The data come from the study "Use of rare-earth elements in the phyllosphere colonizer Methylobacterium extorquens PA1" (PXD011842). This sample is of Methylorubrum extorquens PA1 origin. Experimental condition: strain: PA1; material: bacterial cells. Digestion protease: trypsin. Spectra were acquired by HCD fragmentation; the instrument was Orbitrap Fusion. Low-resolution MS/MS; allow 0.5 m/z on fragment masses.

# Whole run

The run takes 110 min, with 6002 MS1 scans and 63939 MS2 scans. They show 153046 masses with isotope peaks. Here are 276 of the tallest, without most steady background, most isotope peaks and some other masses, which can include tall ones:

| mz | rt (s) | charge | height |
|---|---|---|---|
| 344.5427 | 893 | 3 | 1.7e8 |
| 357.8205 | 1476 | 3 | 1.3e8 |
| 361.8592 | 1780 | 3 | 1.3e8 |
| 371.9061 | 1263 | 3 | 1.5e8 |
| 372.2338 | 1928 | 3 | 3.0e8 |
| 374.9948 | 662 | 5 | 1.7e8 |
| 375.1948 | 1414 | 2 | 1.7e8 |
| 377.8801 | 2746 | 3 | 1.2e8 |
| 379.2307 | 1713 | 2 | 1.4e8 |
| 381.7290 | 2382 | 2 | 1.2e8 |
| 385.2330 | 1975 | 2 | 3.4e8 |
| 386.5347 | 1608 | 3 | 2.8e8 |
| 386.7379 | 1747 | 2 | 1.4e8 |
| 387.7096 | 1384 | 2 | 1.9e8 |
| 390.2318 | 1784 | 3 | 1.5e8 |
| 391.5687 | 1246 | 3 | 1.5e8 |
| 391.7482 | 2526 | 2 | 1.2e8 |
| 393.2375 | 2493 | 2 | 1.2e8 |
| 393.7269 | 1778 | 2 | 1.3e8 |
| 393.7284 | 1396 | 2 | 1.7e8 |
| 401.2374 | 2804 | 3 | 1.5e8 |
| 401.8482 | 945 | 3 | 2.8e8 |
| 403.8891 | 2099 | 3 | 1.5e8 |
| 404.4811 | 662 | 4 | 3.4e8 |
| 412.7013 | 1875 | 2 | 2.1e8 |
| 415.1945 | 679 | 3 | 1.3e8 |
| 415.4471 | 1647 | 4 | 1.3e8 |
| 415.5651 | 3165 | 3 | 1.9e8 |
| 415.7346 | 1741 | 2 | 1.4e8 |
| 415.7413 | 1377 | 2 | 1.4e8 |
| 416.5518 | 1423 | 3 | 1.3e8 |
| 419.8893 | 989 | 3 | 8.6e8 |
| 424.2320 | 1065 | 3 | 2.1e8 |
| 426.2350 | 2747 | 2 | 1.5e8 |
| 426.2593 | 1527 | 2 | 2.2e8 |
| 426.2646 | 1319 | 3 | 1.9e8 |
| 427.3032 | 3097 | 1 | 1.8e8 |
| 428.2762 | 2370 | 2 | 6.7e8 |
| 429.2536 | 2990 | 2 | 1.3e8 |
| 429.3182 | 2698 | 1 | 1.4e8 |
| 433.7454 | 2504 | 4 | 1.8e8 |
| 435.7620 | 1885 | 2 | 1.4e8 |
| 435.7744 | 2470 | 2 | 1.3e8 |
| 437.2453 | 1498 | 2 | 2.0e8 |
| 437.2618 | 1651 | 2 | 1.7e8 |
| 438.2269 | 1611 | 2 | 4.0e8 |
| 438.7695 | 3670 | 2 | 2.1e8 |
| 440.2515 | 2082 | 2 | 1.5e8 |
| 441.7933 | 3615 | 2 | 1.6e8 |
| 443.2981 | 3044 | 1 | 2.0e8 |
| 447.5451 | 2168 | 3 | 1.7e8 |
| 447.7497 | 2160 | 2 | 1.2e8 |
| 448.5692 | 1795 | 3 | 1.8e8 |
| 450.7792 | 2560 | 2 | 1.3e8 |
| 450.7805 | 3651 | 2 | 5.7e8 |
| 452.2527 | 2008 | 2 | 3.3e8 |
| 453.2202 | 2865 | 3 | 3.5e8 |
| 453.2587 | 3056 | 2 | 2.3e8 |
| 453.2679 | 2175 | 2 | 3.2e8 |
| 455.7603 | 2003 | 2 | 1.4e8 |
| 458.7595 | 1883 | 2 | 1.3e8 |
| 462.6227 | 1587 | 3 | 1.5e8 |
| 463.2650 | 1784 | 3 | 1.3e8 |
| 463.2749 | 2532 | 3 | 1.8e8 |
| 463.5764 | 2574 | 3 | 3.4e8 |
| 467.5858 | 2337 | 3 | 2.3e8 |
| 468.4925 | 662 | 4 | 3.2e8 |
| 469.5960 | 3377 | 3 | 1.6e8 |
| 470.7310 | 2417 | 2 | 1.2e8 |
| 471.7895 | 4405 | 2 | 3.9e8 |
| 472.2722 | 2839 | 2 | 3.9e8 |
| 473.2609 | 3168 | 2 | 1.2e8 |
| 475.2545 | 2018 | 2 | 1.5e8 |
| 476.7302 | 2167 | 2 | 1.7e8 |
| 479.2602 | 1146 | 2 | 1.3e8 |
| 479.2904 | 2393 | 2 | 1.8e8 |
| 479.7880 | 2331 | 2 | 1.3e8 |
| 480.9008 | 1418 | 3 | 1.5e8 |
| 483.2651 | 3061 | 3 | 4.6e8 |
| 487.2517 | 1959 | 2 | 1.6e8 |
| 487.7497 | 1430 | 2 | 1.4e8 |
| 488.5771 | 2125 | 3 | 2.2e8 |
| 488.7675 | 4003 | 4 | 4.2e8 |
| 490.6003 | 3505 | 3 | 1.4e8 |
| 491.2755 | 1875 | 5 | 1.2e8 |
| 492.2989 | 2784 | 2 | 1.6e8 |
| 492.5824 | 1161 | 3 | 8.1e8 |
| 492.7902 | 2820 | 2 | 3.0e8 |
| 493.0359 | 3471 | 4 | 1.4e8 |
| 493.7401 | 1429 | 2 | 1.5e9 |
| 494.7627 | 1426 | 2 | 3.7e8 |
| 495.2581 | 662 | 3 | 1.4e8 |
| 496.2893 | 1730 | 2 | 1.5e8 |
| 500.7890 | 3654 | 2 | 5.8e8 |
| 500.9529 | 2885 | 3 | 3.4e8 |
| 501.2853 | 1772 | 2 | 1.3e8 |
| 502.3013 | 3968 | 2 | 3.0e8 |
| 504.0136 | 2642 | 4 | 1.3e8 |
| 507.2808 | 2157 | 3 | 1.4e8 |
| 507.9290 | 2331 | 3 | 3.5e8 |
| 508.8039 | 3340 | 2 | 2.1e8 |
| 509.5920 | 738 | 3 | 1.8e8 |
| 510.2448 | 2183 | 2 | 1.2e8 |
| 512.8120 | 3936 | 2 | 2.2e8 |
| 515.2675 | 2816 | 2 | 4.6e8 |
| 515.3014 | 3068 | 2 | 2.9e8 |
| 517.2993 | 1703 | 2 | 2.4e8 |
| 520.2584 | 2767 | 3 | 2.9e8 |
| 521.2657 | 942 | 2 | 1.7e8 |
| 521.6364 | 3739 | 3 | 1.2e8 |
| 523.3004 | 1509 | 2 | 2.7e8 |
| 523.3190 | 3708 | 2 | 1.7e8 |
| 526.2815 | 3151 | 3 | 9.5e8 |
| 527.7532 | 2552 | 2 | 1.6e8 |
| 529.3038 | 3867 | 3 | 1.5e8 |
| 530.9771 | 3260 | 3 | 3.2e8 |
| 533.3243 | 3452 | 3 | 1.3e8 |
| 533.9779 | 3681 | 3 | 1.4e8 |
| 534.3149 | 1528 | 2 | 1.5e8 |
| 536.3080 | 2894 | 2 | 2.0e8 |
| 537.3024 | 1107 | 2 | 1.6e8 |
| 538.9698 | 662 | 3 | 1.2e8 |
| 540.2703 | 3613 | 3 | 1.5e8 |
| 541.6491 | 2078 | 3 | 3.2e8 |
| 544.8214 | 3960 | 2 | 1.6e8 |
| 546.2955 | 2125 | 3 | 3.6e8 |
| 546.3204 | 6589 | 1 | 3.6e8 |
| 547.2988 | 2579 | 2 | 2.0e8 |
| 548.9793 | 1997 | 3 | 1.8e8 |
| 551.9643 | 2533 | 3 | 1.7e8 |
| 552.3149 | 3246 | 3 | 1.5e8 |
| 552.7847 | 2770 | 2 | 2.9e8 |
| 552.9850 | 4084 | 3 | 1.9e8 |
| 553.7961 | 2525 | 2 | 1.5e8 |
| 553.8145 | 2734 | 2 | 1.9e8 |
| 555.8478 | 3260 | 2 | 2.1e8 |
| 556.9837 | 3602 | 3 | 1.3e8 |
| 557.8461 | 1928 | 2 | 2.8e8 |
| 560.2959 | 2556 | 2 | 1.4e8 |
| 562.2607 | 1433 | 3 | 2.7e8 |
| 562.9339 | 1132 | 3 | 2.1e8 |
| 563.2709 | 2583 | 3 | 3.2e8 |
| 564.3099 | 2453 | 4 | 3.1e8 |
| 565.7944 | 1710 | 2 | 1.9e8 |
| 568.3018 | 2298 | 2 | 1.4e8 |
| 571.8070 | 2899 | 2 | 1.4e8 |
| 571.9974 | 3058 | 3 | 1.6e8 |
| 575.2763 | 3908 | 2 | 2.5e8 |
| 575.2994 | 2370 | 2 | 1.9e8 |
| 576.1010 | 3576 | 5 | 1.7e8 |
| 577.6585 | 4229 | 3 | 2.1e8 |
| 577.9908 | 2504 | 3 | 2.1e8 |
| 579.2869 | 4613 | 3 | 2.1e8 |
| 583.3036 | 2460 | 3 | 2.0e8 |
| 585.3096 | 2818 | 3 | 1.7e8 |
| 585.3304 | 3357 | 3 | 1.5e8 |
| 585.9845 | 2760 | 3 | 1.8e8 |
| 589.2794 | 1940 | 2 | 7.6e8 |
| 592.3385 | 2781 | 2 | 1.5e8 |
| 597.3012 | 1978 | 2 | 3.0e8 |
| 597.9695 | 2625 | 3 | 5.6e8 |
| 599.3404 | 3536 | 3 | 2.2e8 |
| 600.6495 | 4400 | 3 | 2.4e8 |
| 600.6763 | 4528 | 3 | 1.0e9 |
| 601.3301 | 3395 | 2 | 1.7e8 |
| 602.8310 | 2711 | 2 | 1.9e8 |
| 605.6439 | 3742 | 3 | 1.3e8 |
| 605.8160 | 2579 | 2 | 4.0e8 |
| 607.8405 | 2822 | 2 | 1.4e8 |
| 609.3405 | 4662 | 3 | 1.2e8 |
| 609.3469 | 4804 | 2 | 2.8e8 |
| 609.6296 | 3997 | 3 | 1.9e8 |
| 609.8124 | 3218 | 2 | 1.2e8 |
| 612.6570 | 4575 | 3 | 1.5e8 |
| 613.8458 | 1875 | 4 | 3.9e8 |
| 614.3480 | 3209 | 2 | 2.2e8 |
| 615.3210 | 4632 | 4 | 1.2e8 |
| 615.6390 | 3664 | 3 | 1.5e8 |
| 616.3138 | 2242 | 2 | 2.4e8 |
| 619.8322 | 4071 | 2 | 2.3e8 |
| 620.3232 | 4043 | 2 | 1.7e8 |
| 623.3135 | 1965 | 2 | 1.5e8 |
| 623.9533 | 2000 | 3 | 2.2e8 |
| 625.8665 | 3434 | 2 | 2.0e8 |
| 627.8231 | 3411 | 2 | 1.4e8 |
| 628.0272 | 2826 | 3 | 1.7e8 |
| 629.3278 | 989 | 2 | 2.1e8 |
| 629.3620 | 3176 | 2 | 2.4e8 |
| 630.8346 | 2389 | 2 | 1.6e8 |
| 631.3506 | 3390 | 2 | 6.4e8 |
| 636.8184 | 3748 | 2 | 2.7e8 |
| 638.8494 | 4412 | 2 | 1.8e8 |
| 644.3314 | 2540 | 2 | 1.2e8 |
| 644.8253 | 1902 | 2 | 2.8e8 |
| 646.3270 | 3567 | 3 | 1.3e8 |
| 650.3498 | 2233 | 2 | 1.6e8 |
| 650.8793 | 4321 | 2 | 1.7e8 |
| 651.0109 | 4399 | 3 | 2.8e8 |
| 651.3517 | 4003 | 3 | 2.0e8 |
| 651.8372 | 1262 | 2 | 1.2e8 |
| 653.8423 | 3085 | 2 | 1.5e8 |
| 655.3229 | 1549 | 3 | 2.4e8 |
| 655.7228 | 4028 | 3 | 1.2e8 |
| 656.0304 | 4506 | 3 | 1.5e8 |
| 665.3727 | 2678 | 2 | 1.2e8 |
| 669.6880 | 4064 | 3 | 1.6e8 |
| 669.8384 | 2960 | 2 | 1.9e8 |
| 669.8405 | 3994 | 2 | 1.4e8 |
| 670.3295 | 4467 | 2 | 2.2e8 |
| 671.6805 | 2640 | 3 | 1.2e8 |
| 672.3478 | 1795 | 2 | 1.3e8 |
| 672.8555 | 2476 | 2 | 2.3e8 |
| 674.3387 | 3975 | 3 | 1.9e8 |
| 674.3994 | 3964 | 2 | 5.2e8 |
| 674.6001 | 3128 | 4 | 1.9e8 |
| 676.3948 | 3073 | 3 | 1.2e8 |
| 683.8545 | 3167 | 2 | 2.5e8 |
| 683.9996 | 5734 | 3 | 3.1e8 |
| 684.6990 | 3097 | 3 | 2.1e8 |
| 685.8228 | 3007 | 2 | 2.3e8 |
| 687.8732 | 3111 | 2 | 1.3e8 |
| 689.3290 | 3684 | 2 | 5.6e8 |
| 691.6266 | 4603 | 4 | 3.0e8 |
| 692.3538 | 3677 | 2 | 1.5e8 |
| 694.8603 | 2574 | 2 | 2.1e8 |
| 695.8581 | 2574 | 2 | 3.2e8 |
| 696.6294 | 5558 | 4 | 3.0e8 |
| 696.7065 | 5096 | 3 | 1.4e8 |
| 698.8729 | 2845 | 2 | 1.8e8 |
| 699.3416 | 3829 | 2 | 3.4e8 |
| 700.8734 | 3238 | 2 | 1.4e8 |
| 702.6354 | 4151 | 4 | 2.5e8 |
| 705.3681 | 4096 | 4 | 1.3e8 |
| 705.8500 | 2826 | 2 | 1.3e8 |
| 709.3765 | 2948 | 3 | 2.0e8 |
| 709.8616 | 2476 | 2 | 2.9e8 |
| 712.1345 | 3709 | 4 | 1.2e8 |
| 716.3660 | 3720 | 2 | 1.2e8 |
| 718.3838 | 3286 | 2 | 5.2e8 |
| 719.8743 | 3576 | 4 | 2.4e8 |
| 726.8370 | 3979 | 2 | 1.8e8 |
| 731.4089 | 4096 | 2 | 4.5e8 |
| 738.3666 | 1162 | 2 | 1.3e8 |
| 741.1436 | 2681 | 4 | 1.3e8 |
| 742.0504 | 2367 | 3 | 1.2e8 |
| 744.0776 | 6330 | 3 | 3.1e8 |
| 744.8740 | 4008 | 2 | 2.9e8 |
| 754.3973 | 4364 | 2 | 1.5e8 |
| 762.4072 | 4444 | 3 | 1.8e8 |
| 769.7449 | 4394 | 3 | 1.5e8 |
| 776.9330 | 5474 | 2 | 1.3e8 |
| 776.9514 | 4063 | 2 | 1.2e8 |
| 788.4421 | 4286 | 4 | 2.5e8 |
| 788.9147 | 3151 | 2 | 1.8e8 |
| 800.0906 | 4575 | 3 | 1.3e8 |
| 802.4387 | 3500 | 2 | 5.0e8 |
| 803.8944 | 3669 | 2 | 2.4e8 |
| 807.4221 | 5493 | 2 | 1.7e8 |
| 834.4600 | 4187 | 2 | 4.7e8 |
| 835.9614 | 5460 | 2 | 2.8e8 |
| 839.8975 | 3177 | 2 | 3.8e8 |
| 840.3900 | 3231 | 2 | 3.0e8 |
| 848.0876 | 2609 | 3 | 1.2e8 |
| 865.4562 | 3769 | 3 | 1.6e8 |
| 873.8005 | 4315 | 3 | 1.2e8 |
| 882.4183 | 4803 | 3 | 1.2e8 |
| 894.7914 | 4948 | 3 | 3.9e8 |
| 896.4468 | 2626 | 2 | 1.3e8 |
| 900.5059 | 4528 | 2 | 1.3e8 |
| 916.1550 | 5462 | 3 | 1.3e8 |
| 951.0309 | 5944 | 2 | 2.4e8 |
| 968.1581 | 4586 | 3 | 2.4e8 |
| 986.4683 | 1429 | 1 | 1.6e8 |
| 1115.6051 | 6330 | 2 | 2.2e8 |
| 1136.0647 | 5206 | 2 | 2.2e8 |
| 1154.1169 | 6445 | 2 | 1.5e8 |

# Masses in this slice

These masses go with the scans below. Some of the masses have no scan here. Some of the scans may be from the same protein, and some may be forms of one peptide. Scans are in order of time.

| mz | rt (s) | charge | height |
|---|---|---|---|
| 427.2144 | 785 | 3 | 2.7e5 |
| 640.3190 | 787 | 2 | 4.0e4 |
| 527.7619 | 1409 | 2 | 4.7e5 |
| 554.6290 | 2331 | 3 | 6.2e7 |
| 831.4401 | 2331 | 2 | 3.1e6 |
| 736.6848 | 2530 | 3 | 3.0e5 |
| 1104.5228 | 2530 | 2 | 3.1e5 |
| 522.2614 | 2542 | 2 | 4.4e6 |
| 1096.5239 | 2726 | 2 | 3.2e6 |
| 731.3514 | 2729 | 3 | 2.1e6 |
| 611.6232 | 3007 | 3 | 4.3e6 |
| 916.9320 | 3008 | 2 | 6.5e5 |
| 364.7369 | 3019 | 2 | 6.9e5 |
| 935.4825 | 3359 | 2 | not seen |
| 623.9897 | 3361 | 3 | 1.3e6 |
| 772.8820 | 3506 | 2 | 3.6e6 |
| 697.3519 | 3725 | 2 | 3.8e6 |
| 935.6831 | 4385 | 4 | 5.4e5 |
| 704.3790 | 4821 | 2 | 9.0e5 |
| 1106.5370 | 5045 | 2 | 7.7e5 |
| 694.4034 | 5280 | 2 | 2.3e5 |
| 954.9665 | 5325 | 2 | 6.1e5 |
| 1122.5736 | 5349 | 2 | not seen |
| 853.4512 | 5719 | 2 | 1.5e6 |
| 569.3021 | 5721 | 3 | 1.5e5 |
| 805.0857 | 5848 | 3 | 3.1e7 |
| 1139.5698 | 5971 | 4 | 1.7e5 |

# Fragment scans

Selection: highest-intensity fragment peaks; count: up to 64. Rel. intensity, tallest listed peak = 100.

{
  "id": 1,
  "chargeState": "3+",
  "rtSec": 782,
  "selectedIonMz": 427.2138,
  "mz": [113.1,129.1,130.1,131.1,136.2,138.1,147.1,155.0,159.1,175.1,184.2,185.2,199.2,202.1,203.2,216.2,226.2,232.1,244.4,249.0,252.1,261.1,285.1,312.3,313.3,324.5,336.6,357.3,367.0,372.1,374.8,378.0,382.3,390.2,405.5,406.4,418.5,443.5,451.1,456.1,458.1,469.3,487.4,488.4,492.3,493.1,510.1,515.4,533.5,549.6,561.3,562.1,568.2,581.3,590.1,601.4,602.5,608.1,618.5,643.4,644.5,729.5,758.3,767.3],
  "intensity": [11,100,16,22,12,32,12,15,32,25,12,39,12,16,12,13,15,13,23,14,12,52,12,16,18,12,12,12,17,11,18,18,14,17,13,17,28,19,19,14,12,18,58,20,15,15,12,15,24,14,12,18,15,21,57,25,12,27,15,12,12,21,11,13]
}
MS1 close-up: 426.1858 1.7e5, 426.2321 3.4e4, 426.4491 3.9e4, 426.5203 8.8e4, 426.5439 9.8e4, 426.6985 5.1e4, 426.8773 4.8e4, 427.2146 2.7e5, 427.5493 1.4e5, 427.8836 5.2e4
Proposed sequence: TGGSTFKNPEGGK
Posterior probability: 0.99
Runners-up: none in contention
Source protein: UDP-N-acetylenolpyruvoylglucosamine reductase (murB, A9VWV7, Methylorubrum extorquens)
Identified fragments: y1-H2O = 129.1; y5 = 487.4; y12²⁺ = 590.1; y3 = 261.1; b2 = 159.1; y6 = 601.4; a2 or y3²⁺ = 131.1; y7 = 729.5; y5 M+1 = 488.4; y5-H2O = 469.3; y4 = 390.2; b3 = 216.2; y6 M+1 = 602.5

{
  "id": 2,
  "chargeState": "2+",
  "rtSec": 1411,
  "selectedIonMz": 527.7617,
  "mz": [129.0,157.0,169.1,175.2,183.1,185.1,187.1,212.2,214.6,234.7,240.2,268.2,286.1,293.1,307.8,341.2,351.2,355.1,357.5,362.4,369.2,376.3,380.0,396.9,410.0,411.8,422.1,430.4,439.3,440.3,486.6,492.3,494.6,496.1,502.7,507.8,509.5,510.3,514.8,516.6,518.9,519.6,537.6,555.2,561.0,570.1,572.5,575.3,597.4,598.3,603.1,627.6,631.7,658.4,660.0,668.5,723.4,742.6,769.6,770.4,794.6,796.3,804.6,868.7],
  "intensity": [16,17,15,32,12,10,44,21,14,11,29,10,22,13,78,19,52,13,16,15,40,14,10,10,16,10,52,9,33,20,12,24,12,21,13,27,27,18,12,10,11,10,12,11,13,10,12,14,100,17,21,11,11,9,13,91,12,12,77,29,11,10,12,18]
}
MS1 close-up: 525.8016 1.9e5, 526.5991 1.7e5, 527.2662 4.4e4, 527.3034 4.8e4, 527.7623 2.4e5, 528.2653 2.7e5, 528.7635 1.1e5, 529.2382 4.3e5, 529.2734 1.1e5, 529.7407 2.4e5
Proposed sequence: EGVTASATYR
Posterior probability: 0.99
Runners-up: none in contention
Source protein: LPS-assembly protein LptD (lptD, A0A1P8QQM9, Methylorubrum extorquens)
Identified fragments: y5 = 597.4; y6 = 668.5; y7 = 769.6; b2 = 187.1; b4-H2O = 369.2; y3 = 439.3; y1 = 175.2; y7 M+1 = 770.4; b3 = 286.1; y8 = 868.7; b2-H2O = 169.1; precursor-H2O²⁺ = 518.9; b3-H2O = 268.2

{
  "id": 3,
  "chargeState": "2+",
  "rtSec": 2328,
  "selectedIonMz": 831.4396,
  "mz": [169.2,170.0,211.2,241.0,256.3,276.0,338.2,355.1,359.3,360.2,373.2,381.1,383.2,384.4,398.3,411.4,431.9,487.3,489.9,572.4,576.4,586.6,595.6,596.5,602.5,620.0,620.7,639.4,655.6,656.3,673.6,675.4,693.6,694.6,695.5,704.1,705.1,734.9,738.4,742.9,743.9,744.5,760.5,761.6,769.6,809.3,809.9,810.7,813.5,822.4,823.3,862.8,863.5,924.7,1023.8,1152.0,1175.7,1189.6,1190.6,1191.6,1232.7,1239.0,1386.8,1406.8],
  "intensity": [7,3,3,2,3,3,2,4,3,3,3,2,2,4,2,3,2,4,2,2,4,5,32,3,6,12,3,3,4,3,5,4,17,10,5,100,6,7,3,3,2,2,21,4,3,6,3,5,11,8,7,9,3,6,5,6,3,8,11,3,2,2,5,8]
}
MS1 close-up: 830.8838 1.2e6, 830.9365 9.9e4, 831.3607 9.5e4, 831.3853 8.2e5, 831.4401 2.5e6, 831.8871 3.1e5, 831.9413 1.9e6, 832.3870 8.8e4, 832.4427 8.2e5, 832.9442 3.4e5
Proposed sequence: AALPASGAVNHADQLAR
Posterior probability: 0.99
Runners-up: none in contention
Source protein: Uncharacterized protein (KEC54_13295, A0AAX3WQT9, Methylorubrum extorquens)
Identified fragments: y14²⁺ = 704.1; y15²⁺ = 760.5; y12²⁺ = 620.0; y14 = 1406.8; y5 = 602.5; y8 = 924.7; y9 = 1023.8; y6 = 673.6; y7 = 810.7; y11²⁺ = 576.4; b3 = 256.3; b13 = 1175.7; b8 = 639.4; y3 = 359.3; y12 = 1239.0

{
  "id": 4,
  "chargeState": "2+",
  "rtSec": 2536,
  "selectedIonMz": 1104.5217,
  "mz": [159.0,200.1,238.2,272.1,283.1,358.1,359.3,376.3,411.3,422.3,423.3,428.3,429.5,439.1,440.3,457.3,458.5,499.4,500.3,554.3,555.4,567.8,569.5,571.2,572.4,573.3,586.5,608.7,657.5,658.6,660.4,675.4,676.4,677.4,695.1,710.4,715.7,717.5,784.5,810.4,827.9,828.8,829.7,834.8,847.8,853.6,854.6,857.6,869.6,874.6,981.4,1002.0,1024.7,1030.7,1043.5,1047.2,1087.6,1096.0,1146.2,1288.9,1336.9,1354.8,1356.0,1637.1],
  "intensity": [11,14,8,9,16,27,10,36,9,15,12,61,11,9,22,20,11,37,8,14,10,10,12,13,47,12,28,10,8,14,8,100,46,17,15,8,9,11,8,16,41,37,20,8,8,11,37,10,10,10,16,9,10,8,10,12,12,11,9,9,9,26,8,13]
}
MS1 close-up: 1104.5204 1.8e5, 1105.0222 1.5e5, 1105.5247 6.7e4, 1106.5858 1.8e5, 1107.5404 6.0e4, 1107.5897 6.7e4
Proposed sequence: M[Oxidation]LPHSLGGQSQTTPANPSASNP
Posterior probability: 0.90
Runners-up: none in contention
Source protein: Uncharacterized protein (KEC54_13295, A0AAX3WQT9, Methylorubrum extorquens)
Identified fragments: y6 = 572.4; y9 = 854.6; b3 = 358.1; b13 = 1354.8; y5-H2O = 457.3; a5 or y6-H2O = 554.3; b21²⁺ = 1047.2; y6 M+1 = 573.3; b10 = 1024.7; b13-H2O = 1336.9

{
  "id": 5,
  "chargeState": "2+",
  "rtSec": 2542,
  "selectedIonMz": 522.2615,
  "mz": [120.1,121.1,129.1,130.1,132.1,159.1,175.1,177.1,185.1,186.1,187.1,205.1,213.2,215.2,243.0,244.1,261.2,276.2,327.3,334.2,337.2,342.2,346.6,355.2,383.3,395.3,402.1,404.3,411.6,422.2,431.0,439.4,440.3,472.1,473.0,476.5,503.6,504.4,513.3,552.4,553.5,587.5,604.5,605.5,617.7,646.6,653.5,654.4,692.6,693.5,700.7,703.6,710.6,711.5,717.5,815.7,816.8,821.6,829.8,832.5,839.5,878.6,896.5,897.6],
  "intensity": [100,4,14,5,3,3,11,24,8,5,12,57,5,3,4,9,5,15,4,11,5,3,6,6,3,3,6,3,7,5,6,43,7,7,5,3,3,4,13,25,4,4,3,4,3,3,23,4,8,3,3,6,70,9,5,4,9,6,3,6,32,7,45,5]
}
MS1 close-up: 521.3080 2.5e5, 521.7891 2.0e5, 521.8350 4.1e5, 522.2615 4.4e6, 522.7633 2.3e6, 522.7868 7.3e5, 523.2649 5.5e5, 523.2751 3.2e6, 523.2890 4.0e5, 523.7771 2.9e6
Proposed sequence: FGEGTLYTR
Posterior probability: 0.99
Runners-up: none in contention
Source protein: DUF1134 domain-containing protein (KEC54_10165, A0AAX3WK94, Methylorubrum extorquens)
Identified fragments: y6 = 710.6; b2 = 205.1; y8 = 896.5; y3 = 439.4; y7 = 839.5; y4 = 552.4; a2 = 177.1; y5 = 653.5; y2 = 276.2; precursor-H2O²⁺ = 513.3; b2-H2O = 187.1; b3 = 334.2; y1 = 175.1; y6 M+1 = 711.5; y6-H2O = 692.6; y3 M+1 = 440.3; y8-H2O = 878.6; y7-H2O = 821.6; y8 M+1 = 897.6; b6 = 605.5; b6-H2O = 587.5; y5 M+1 = 654.4; y4 M+1 = 553.5

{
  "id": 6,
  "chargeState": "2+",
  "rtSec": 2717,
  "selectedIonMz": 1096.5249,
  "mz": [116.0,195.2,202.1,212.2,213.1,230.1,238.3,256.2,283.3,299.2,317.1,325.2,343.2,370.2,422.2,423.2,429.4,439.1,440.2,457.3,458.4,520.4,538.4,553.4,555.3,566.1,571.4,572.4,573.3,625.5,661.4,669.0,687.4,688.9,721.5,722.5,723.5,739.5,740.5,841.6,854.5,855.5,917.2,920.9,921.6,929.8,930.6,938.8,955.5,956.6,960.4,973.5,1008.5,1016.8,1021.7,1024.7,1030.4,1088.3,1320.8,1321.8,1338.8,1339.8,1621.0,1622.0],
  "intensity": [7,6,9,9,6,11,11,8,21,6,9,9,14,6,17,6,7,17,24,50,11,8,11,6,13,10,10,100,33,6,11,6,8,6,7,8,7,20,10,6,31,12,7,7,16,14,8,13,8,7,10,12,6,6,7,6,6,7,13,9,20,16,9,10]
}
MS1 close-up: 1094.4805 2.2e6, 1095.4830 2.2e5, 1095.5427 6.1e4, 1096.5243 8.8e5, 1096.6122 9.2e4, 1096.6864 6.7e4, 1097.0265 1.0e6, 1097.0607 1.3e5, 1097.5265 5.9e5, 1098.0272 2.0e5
Relative to scan 4, the neutral mass is about 15.99 Da lighter. Shared peaks include scan 4's y6 and y9. Moved by the same mass: that scan's b10 to 1008.5, b13 to 1338.8.
Proposed sequence: MLPHSLGGQSQTTPANPSASNP
Posterior probability: 0.90
Runners-up: none in contention
Source protein: Uncharacterized protein (KEC54_13295, A0AAX3WQT9, Methylorubrum extorquens)
Identified fragments: y6 = 572.4; y5-H2O = 457.3; y6 M+1 = 573.3; y9 = 854.5; b13 = 1338.8; y8-H2O = 739.5; b13 M+1 = 1339.8; b9 = 921.6; y6-NH3 = 555.3; b19²⁺ = 938.8; b13-H2O = 1320.8; y9 M+1 = 855.5; a5 = 538.4; y5-H2O M+1 = 458.4; y2 = 230.1; b6-H2O = 661.4; b5 = 566.1; y8-H2O M+1 = 740.5; b16 M+1 = 1622.0; y3 = 317.1; y2-H2O = 212.2; b16 = 1621.0; y10 = 955.5; y19-H2O²⁺ = 917.2; y1 = 116.0; b10 = 1008.5; y4-H2O = 370.2; y3-H2O = 299.2

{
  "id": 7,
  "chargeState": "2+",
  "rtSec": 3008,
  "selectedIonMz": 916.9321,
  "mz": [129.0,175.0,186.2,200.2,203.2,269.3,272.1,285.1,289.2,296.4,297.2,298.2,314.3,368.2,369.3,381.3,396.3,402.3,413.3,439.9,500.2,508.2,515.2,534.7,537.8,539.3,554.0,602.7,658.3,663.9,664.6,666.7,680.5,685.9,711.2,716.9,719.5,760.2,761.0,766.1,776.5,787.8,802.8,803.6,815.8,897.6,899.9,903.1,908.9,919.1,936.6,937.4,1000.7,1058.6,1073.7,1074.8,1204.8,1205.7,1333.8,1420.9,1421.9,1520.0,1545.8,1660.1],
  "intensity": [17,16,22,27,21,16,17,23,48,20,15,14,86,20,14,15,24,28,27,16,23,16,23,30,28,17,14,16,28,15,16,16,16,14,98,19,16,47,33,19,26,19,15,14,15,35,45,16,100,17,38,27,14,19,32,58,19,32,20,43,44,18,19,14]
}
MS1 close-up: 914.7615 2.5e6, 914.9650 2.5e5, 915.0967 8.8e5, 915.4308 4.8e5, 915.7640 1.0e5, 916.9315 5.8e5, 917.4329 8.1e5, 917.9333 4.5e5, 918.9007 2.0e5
Proposed sequence: GGAQVSEMHC[Carbamidomethyl]NFLINR
Posterior probability: 0.99
Runners-up: none in contention
Source protein: UDP-N-acetylenolpyruvoylglucosamine reductase (murB, A9VWV7, Methylorubrum extorquens)
Identified fragments: precursor-NH3²⁺ = 908.9; y11²⁺ = 711.2; b4 = 314.3; y2 = 289.2; b8 or y12²⁺ = 760.2; y11 M+1 = 1421.9; y11 = 1420.9; y7 = 936.6; b9 = 897.6; y8 = 1073.7; y3 = 402.3; b5 = 413.3; y7 M+1 = 937.4; y6 = 776.5; b5-NH3 = 396.3; b6 = 500.2; y4 = 515.2; b3 = 186.2; y10 = 1333.8; b4-H2O = 296.4; y9 = 1204.8; y12 = 1520.0; y2-NH3 = 272.1; y1 = 175.0

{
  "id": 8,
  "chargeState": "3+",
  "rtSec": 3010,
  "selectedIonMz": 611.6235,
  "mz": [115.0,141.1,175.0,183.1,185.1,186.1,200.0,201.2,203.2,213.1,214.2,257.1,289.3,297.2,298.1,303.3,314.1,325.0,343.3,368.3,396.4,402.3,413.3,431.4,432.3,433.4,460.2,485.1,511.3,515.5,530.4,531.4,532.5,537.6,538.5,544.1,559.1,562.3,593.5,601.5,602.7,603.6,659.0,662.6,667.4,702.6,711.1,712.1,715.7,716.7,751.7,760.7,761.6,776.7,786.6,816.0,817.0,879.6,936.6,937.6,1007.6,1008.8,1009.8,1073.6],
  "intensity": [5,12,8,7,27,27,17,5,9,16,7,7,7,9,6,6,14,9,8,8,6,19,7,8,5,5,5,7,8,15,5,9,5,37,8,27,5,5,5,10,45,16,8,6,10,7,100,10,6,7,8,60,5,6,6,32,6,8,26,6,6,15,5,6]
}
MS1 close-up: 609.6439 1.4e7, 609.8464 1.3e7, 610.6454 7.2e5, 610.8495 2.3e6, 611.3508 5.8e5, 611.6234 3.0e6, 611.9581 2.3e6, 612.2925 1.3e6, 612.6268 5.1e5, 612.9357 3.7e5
Same neutral mass as scan 7, at another charge and at about the same time. The peaks in common include scan 7's y1, y2, y3, y4, y6, y7, y8 and y11²⁺.
Proposed sequence: GGAQVSEMHC[Carbamidomethyl]NFLINR
Posterior probability: 0.99
Runners-up: none in contention
Source protein: UDP-N-acetylenolpyruvoylglucosamine reductase (murB, A9VWV7, Methylorubrum extorquens)
Identified fragments: y11²⁺ = 711.1; y12²⁺ = 760.7; y9²⁺ = 602.7; y8²⁺ = 537.6; b3 = 186.1; y7 = 936.6; y3 = 402.3; y4 = 515.5; b4 = 314.1; y10²⁺ = 667.4; b4-NH3 = 297.2; y1 = 175.0; y2 = 289.3; b13²⁺ = 716.7; b5 = 413.3; y5 = 662.6; y6 = 776.7; y7 M+1 = 937.6; y8 = 1073.6; b2 = 115.0

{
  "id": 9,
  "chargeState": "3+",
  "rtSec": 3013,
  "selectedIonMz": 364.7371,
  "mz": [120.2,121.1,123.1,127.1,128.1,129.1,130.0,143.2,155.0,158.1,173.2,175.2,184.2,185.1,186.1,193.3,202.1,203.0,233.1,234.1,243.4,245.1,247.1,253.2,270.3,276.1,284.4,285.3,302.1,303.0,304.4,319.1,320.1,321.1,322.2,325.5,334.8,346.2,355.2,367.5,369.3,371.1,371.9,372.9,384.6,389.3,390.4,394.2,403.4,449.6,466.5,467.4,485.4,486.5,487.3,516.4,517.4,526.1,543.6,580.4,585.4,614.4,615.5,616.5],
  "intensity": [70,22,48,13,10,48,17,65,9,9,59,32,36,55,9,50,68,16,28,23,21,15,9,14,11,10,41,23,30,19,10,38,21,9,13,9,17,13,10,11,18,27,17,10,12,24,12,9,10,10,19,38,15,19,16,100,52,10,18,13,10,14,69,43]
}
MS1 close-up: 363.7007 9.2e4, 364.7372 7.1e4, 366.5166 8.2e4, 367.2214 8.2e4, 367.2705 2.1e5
Proposed sequence: no peptide assigned

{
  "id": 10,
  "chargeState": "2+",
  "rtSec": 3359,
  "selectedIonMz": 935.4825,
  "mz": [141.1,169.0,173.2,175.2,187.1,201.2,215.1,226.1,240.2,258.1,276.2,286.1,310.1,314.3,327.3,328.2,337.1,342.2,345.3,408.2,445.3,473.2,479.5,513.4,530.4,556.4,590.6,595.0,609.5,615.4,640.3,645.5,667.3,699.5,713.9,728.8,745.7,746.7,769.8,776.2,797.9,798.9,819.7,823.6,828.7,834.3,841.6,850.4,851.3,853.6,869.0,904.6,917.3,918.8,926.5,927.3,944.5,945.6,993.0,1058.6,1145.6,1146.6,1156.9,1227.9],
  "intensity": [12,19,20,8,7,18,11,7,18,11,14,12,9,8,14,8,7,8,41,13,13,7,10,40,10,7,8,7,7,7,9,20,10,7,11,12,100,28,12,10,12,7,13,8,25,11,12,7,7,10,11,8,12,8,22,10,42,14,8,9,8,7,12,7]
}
Proposed sequence: TIAEDLATHSAGLGASVEK
Posterior probability: 0.99
Runners-up: none in contention
Source protein: Histidine kinase (BK022_01285, A0A1S1PA16, Methylorubrum extorquens)
Identified fragments: y17²⁺ = 828.7; precursor-H2O²⁺ = 926.5; y2 = 276.2; y4-NH3 = 445.3; b3 = 286.1; a3 or y2-H2O = 258.1; b2 = 215.1; b5 = 530.4; y6 = 590.6; y10 = 918.8; y13 = 1227.9; a6 = 615.4; a2 = 187.1

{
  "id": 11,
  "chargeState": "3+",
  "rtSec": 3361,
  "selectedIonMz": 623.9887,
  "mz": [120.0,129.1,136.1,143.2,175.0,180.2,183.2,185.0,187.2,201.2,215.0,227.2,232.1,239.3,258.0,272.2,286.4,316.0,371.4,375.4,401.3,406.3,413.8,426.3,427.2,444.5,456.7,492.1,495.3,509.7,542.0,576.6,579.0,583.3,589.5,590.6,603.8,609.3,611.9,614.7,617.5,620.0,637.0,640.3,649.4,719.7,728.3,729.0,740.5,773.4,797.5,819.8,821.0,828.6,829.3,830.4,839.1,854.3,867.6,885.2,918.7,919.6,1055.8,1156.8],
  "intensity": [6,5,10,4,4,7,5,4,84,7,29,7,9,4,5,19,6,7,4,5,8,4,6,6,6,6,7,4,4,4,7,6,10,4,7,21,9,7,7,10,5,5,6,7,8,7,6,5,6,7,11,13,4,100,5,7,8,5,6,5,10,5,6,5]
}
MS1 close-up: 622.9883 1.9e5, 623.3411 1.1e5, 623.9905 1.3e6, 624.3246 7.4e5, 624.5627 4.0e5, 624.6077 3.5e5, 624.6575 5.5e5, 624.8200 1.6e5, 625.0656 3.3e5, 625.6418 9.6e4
The same neutral mass as scan 10, in a different charge state and at about the same time. Recurring here: that scan's b3, y6, y10 and y17²⁺.
Proposed sequence: TIAEDLATHSAGLGASVEK
Posterior probability: 0.99
Runners-up: none in contention
Source protein: Histidine kinase (BK022_01285, A0A1S1PA16, Methylorubrum extorquens)
Identified fragments: y17²⁺ = 828.6; a2 = 187.2; y6 = 590.6; y17-H2O²⁺ = 819.8; b8-H2O = 797.5; y12²⁺ = 579.0; y10 = 918.7; y13²⁺ = 614.7; y4²⁺ = 232.1; b3 = 286.4; y11 = 1055.8; y4-H2O = 444.5; y10 M+1 = 919.6; y12 = 1156.8; y18²⁺ = 885.2; y3 = 375.4

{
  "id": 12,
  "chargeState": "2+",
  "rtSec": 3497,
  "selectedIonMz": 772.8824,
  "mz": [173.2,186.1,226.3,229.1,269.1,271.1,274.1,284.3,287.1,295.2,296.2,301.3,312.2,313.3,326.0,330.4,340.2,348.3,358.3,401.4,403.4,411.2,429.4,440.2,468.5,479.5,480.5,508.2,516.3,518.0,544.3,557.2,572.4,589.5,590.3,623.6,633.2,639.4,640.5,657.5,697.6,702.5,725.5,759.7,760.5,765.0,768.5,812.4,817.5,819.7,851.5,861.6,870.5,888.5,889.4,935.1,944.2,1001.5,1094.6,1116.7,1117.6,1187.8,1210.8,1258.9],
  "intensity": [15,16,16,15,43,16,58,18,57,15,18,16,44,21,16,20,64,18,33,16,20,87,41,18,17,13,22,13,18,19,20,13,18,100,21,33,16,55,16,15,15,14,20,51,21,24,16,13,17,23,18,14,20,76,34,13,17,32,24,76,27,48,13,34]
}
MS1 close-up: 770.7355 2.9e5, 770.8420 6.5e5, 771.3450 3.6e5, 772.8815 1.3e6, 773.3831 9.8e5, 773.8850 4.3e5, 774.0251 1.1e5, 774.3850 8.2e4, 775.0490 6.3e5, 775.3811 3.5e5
Proposed sequence: GGATAADIEGLGEEVR
Posterior probability: 0.99
Runners-up: none in contention
Source protein: UDP-N-acetylenolpyruvoylglucosamine reductase (murB, A9VWV7, Methylorubrum extorquens)
Identified fragments: y5 = 589.5; b6-H2O = 411.2; y10 = 1116.7; y8 = 888.5; b5-H2O = 340.2; y2 = 274.1; b4 = 287.1; b8-H2O = 639.4; y7 = 759.7; y11 = 1187.8; b6 = 429.4; y8 M+1 = 889.4; y12 = 1258.9; b5 = 358.3; y9 = 1001.5; y10 M+1 = 1117.6; y5 M+1 = 590.3; y7 M+1 = 760.5; y3 = 403.4; a5 = 330.4; y8-H2O = 870.5; b7 = 544.3; y5-NH3 = 572.4; a7 = 516.3; b8-H2O M+1 = 640.5; a6 = 401.4; b3 = 186.1; b9-H2O = 768.5; b8 = 657.5; y6 = 702.5

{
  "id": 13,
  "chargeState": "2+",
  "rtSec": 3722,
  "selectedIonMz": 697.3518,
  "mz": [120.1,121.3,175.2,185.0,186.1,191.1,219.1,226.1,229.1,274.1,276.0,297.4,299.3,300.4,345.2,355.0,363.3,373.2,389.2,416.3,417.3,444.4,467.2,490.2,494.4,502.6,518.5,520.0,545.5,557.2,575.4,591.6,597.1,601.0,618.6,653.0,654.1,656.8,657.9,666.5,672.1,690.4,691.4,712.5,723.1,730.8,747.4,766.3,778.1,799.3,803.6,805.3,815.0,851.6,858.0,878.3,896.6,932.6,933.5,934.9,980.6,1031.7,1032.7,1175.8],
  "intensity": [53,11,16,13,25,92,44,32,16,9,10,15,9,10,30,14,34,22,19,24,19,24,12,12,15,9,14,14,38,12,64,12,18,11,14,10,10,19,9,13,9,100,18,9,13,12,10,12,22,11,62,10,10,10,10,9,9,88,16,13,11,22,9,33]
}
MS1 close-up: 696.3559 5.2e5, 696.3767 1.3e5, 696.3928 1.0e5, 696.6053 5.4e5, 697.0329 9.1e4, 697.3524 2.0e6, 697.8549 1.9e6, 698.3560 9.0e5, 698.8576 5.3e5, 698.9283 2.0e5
Proposed sequence: AFGSVEIDGETIR
Posterior probability: 0.99
Runners-up: none in contention
Source protein: UDP-N-acetylenolpyruvoylglucosamine reductase (murB, A9VWV7, Methylorubrum extorquens)
Identified fragments: y6 = 690.4; a2 = 191.1; y8 = 932.6; y5 = 575.4; y7 = 803.6; imm(F) = 120.1; b2 = 219.1; b4 = 363.3; y11 = 1175.8; b4-H2O = 345.2; y9 = 1031.7; y3 = 389.2; y6 M+1 = 691.4; y1 = 175.2; y8 M+1 = 933.5; y4 = 518.5; y9 M+1 = 1032.7

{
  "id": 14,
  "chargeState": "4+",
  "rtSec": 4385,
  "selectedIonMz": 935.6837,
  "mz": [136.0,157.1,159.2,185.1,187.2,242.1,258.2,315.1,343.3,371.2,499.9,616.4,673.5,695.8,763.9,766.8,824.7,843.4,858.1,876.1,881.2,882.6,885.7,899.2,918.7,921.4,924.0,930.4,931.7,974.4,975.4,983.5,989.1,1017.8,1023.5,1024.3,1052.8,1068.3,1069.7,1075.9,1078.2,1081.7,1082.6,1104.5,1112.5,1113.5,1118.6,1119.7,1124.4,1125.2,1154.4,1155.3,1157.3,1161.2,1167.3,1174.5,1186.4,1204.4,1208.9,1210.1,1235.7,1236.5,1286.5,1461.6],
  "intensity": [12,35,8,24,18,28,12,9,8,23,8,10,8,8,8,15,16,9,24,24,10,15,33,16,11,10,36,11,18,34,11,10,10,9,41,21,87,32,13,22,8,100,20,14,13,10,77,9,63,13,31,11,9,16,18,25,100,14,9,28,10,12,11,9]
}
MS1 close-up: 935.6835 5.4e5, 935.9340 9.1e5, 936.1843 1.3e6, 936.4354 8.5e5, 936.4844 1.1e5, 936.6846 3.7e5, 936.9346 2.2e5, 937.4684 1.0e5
Proposed sequence: IAGEQSSFDYATYTAC[Carbamidomethyl]EPC[Carbamidomethyl]KDHPETPPLWQIK
Posterior probability: 0.65
Runners-up: none in contention
Source protein: LPS-assembly protein LptD (lptD, A0A1P8QQM9, Methylorubrum extorquens), if the peptide is right
Identified fragments: y27³⁺ or b10-NH3 = 1081.7; b29³⁺ = 1118.6; y25³⁺ = 1023.5; a2 = 157.1; y24³⁺ = 974.4; y17²⁺ = 1068.3; y19²⁺ = 1154.4; b3 = 242.1; b2 = 185.1; y21³⁺ = 858.1; b4 = 371.2; b30³⁺ or y29-H2O³⁺ = 1161.2; imm(Y) = 136.0; y21²⁺ = 1286.5; y20²⁺ = 1235.7; y10 = 1208.9; imm(W) = 159.2; a4 = 343.3

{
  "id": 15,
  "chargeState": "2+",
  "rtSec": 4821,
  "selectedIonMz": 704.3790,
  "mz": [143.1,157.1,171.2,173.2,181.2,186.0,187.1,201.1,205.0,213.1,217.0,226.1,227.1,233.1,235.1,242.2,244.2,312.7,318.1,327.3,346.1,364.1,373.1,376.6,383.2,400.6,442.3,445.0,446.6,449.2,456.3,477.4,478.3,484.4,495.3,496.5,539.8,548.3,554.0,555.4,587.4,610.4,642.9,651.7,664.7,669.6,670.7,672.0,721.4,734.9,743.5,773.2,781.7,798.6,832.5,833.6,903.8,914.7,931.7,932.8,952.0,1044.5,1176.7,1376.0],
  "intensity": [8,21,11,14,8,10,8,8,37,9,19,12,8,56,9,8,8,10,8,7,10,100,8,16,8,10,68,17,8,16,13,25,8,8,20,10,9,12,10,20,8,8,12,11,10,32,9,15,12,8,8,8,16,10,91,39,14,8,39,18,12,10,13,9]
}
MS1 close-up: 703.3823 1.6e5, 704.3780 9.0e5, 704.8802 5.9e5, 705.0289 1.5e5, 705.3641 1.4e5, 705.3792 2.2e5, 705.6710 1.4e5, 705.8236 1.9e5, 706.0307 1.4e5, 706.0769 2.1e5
Proposed sequence: TMMLVYNLPAVR
Posterior probability: 0.99
Runners-up: none in contention
Source protein: DUF1134 domain-containing protein (KEC54_10165, A0AAX3WK94, Methylorubrum extorquens)
Identified fragments: b3 = 364.1; y7 = 832.5; y4 = 442.3; b2 = 233.1; y7 M+1 = 833.6; y8 = 931.7; a2 = 205.0; y6 = 669.6; b4 = 477.4; y1-H2O = 157.1; y5 = 555.4; y8 M+1 = 932.8; a4 = 449.2; b6-H2O = 721.4; a5 = 548.3; y9 = 1044.5; b3-H2O = 346.1; y6 M+1 = 670.7; y8-NH3 = 914.7; b4 M+1 = 478.3; y3-H2O = 327.3

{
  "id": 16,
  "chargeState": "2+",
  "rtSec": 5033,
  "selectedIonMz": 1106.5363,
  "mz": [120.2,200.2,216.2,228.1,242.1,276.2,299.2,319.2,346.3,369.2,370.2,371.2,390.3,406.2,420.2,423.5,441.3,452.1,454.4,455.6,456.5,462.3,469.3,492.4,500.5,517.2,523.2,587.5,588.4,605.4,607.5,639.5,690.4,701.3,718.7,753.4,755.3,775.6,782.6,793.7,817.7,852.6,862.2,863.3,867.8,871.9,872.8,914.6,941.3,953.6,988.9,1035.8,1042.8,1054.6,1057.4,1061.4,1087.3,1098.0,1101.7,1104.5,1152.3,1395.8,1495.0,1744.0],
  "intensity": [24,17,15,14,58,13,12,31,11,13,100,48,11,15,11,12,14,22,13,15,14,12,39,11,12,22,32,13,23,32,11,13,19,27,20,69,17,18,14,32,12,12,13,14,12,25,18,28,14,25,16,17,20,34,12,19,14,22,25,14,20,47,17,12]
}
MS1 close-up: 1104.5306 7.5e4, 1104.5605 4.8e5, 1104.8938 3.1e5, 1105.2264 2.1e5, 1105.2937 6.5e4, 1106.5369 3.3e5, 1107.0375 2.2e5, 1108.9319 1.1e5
Proposed sequence: SGFQNALVNNITTVDDGFSGR
Posterior probability: 0.99
Runners-up: none in contention
Source protein: LPS-assembly protein LptD (lptD, A0A1P8QQM9, Methylorubrum extorquens)
Identified fragments: y7 = 753.4; y13 = 1395.8; y10 = 1054.6; b6 = 605.4; y5 = 523.2; y3 = 319.2; b9-NH3 = 914.6; b7-NH3 = 701.3; y9 = 953.6; imm(F) = 120.2; b6-NH3 = 588.4; b5-NH3 = 517.2; precursor-H2O²⁺ = 1098.0; a7 = 690.4; y14 = 1495.0; b6-H2O = 587.5; b8 = 817.7; y8 = 852.6; b4 = 420.2

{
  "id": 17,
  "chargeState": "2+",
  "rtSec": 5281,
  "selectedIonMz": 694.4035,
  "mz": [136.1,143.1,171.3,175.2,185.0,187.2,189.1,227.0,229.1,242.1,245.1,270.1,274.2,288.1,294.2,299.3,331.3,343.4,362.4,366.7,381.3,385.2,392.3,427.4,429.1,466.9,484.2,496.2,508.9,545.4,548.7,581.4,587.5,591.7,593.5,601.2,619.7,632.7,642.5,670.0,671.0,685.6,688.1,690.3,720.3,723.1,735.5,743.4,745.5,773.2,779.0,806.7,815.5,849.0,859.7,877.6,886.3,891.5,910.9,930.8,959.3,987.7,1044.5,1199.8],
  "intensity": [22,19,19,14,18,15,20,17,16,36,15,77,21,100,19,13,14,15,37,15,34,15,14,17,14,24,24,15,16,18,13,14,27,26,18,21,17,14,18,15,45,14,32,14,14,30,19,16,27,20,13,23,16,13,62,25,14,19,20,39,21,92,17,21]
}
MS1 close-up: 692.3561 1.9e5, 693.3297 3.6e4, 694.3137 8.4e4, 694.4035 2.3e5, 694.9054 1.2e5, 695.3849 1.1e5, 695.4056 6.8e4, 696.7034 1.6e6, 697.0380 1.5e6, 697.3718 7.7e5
Proposed sequence: TSVIGAINMLGLAK
Posterior probability: 0.99
Runners-up: none in contention
Source protein: UDP-glucuronate decarboxylase (KEC54_23185, A0AAX3WGS4, Methylorubrum extorquens)
Identified fragments: b3 = 288.1; y10 = 987.7; b3-H2O = 270.1; y8 = 859.7; y9 = 930.8; y12 = 1199.8; b2 = 189.1; b2-H2O = 171.3; b7 = 642.5; y6 = 632.7; precursor-H2O²⁺ = 685.6; y3 = 331.3

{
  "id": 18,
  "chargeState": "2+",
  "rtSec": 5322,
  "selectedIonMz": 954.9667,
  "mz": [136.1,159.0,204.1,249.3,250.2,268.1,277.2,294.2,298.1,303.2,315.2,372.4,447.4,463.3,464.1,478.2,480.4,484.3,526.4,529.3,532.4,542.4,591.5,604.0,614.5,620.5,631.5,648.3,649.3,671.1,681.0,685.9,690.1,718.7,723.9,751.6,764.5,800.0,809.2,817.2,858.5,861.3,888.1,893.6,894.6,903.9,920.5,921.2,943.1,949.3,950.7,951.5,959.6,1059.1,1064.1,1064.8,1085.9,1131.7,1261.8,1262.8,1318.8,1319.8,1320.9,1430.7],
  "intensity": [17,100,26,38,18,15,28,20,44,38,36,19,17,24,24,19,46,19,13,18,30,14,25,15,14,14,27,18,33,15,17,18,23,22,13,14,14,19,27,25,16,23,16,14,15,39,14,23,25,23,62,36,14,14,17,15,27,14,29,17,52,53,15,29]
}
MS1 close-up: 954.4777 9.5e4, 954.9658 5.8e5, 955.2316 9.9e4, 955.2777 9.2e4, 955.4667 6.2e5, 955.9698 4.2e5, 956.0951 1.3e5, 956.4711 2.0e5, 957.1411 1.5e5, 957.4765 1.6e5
Proposed sequence: IYWQGPTLGFDVGGDGAR
Posterior probability: 0.99
Runners-up: none in contention
Source protein: DUF1134 domain-containing protein (KEC54_10165, A0AAX3WK94, Methylorubrum extorquens)
Identified fragments: imm(W) = 159.0; y10 = 950.7; y14 M+1 = 1319.8; y14 = 1318.8; a2 = 249.3; y3 = 303.2; y10 M+1 = 951.5; y6 = 532.4; y13 = 1261.8; b2 = 277.2; y16²⁺ = 817.2; b4 = 591.5; b3 = 463.3; b5 = 648.3; y9²⁺ = 447.4; y13 M+1 = 1262.8; imm(Y) = 136.1; y9 = 893.6; b8 = 959.6; a5 = 620.5; y7-NH3 = 614.5; y15²⁺ = 723.9

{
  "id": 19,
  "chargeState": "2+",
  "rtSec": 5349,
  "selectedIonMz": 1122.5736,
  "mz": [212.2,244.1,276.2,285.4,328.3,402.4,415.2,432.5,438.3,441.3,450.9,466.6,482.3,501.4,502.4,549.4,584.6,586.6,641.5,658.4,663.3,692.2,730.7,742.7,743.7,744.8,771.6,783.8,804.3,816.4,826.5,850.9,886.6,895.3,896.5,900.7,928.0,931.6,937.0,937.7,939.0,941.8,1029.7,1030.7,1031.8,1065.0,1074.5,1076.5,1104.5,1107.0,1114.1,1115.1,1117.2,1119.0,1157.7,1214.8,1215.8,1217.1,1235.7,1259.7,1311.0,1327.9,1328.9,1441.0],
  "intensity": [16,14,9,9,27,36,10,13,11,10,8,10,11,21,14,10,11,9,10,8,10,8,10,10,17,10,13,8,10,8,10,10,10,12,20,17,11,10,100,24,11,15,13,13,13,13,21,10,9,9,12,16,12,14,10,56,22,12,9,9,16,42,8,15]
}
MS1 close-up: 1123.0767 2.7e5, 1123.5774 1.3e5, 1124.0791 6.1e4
Proposed sequence: WGEPNGYILGQEASGAIVGGLR
Posterior probability: 0.99
Runners-up: none in contention
Source protein: DUF1134 domain-containing protein (KEC54_10165, A0AAX3WK94, Methylorubrum extorquens)
Identified fragments: y13 = 1214.8; y14 = 1327.9; y4 = 402.4; y3-NH3 = 328.3; y5 = 501.4; y10 = 900.7; y15 = 1441.0; b2 = 244.1; b9 = 1030.7; y11 or y21²⁺ = 1029.7; y8 = 742.7; b7 = 804.3; b6 = 641.5; y12 = 1157.7; y14 M+1 = 1328.9

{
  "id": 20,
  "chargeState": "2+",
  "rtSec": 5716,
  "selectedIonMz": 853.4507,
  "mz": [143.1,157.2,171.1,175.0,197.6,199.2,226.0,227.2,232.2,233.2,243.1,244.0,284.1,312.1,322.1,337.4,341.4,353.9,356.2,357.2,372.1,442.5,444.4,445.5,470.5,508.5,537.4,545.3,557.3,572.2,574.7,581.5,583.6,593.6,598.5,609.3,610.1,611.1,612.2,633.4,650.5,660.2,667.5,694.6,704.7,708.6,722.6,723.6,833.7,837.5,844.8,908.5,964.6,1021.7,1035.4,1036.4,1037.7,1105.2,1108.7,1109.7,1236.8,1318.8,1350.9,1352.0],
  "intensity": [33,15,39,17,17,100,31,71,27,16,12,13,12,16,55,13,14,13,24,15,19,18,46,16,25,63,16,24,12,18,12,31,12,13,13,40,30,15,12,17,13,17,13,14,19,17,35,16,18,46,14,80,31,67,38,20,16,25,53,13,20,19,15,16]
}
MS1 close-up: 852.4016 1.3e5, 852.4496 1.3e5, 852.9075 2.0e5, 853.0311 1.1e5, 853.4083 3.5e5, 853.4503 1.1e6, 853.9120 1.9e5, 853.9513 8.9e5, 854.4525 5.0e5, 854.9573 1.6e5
Proposed sequence: LLENQSLADLTWFR
Posterior probability: 0.99
Runners-up: none in contention
Source protein: UDP-N-acetylenolpyruvoylglucosamine reductase (murB, A9VWV7, Methylorubrum extorquens)
Identified fragments: a2 = 199.2; y7 = 908.5; b2 = 227.2; y8 = 1021.7; y3 = 508.5; y2 = 322.1; y9 = 1108.7; y6 = 837.5; y4 = 609.3; y5 = 722.6; b4 = 470.5; b3 = 356.2; y10 = 1236.8; y1 = 175.0; y5 M+1 = 723.6; y1-H2O = 157.2; y11 = 1350.9; precursor-H2O²⁺ = 844.8; b5 = 598.5; y9 M+1 = 1109.7

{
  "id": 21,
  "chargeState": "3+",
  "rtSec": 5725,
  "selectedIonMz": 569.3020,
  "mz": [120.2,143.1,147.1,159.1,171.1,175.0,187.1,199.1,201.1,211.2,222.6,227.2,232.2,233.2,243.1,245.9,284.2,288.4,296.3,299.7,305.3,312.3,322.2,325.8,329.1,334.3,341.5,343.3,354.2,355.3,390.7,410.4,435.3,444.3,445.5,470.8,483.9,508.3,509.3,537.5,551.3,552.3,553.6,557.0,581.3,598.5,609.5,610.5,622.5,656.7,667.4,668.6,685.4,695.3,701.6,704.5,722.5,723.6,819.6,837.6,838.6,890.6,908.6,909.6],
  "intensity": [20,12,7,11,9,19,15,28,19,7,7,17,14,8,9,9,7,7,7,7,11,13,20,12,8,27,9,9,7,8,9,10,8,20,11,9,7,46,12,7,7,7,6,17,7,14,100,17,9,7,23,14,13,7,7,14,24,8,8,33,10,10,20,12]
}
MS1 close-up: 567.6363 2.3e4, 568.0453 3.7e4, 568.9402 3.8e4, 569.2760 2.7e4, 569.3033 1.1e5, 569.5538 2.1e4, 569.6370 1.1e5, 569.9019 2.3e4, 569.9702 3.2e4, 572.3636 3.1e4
The same neutral mass as scan 20, at another charge and at about the same time. Recurring here: scan 20's b5, y1, y2, y3, y4, y5, y6 and y7.
Proposed sequence: LLENQSLADLTWFR
Posterior probability: 0.99
Runners-up: none in contention
Source protein: UDP-N-acetylenolpyruvoylglucosamine reductase (murB, A9VWV7, Methylorubrum extorquens)
Identified fragments: y4 = 609.5; y3 = 508.3; y6 = 837.6; y5 = 722.5; y7 = 908.6; y2 = 322.2; imm(F) = 120.2; y1 = 175.0; b2 = 227.2; y4 M+1 = 610.5; y5-H2O = 704.5; b5 = 598.5; b6 = 685.4; y3 M+1 = 509.3; y7 M+1 = 909.6; imm(W) = 159.1; y4²⁺ or y2-NH3 = 305.3; y6 M+1 = 838.6; y5 M+1 = 723.6; b8²⁺ = 435.3; y6-H2O = 819.6; b5-NH3 = 581.3; b9-H2O²⁺ = 483.9

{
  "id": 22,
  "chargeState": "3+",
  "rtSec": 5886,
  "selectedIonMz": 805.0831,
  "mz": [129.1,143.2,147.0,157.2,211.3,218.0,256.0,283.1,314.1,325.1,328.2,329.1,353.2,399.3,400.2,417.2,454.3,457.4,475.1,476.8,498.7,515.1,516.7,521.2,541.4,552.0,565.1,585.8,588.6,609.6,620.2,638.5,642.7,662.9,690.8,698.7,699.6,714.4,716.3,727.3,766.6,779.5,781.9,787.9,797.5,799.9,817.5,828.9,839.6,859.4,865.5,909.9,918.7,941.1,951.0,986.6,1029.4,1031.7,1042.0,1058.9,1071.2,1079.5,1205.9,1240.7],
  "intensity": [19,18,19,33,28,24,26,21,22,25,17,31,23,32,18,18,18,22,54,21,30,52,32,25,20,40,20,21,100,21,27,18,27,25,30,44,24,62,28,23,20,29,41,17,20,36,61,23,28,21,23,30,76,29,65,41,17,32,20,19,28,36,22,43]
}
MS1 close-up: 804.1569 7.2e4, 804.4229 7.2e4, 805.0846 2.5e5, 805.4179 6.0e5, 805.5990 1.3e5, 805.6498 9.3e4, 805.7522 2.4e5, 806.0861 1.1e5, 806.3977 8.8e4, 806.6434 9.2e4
Proposed sequence: none found

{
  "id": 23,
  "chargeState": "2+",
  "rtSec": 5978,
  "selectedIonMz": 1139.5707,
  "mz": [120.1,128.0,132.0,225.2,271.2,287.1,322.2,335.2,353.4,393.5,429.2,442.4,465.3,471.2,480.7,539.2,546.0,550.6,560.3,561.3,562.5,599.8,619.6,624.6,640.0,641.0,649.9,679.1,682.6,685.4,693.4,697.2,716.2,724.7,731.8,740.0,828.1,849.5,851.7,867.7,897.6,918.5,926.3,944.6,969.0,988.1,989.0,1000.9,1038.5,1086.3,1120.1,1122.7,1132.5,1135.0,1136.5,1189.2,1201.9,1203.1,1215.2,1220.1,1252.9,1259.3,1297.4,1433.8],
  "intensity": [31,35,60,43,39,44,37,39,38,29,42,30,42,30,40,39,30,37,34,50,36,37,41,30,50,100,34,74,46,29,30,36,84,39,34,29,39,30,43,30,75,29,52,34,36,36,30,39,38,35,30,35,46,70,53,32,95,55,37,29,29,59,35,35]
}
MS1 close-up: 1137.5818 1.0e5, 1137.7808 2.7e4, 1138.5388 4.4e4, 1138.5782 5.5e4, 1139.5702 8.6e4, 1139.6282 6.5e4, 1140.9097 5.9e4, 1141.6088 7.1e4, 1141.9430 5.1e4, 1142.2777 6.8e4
Proposed sequence: unknown

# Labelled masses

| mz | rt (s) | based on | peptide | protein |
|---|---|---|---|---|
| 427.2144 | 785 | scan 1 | TGGSTFKNPEGGK | murB |
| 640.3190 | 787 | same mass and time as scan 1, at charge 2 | TGGSTFKNPEGGK | murB |
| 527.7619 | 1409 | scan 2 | EGVTASATYR | lptD |
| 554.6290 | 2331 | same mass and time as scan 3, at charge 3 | AALPASGAVNHADQLAR | Uncharacterized protein (A0AAX3WQT9) |
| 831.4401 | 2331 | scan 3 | AALPASGAVNHADQLAR | Uncharacterized protein (A0AAX3WQT9) |
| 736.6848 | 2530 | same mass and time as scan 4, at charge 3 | M[Oxidation]LPHSLGGQSQTTPANPSASNP | Uncharacterized protein (A0AAX3WQT9) |
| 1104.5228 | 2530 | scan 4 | M[Oxidation]LPHSLGGQSQTTPANPSASNP | Uncharacterized protein (A0AAX3WQT9) |
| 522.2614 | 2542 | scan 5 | FGEGTLYTR | DUF1134 domain-containing protein (A0AAX3WK94) |
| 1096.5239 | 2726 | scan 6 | MLPHSLGGQSQTTPANPSASNP | Uncharacterized protein (A0AAX3WQT9) |
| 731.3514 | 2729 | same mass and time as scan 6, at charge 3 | MLPHSLGGQSQTTPANPSASNP | Uncharacterized protein (A0AAX3WQT9) |
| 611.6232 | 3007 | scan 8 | GGAQVSEMHC[Carbamidomethyl]NFLINR | murB |
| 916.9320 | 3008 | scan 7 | GGAQVSEMHC[Carbamidomethyl]NFLINR | murB |
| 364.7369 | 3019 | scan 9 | unassigned | - |
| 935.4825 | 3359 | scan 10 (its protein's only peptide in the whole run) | TIAEDLATHSAGLGASVEK | Histidine kinase (A0A1S1PA16) (rests on one peptide) |
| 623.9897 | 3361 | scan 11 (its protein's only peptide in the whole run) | TIAEDLATHSAGLGASVEK | Histidine kinase (A0A1S1PA16) (rests on one peptide) |
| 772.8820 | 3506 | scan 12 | GGATAADIEGLGEEVR | murB |
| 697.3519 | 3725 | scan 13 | AFGSVEIDGETIR | murB |
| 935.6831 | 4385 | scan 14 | IAGEQSSFDYATYTAC[Carbamidomethyl]EPC[Carbamidomethyl]KDHPETPPLWQIK (uncertain) | lptD, if the peptide is right |
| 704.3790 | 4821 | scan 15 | TMMLVYNLPAVR | DUF1134 domain-containing protein (A0AAX3WK94) |
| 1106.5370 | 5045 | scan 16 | SGFQNALVNNITTVDDGFSGR | lptD |
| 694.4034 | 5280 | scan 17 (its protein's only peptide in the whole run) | TSVIGAINMLGLAK | UDP-glucuronate decarboxylase (A0AAX3WGS4) (rests on one peptide) |
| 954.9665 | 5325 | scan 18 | IYWQGPTLGFDVGGDGAR | DUF1134 domain-containing protein (A0AAX3WK94) |
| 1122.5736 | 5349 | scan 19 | WGEPNGYILGQEASGAIVGGLR | DUF1134 domain-containing protein (A0AAX3WK94) |
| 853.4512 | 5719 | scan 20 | LLENQSLADLTWFR | murB |
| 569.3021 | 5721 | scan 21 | LLENQSLADLTWFR | murB |
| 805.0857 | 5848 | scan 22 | unassigned | - |
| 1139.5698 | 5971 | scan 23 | unassigned | - |

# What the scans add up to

- Scans 1, 7, 8, 12, 13, 20 and 21: 5 peptides of UDP-N-acetylenolpyruvoylglucosamine reductase (murB, A9VWV7, Methylorubrum extorquens). These scans cover residues 21-34, 91-103, 225-237 and 253-284 of its 309 residues.
- Scans 2 and 16: 2 peptides of LPS-assembly protein LptD (lptD, A0A1P8QQM9, Methylorubrum extorquens). These scans cover residues 532-552 and 747-756 of its 876 residues. Scan 14 may belong here too.
- Scans 3, 4 and 6: 2 peptides of Uncharacterized protein (KEC54_13295, A0AAX3WQT9, Methylorubrum extorquens). These scans cover residues 40-56 and 147-168 of its 168 residues.
- Scans 5, 15, 18 and 19: 4 peptides of DUF1134 domain-containing protein (KEC54_10165, A0AAX3WK94, Methylorubrum extorquens). These scans cover residues 79-109 and 116-145 of its 205 residues.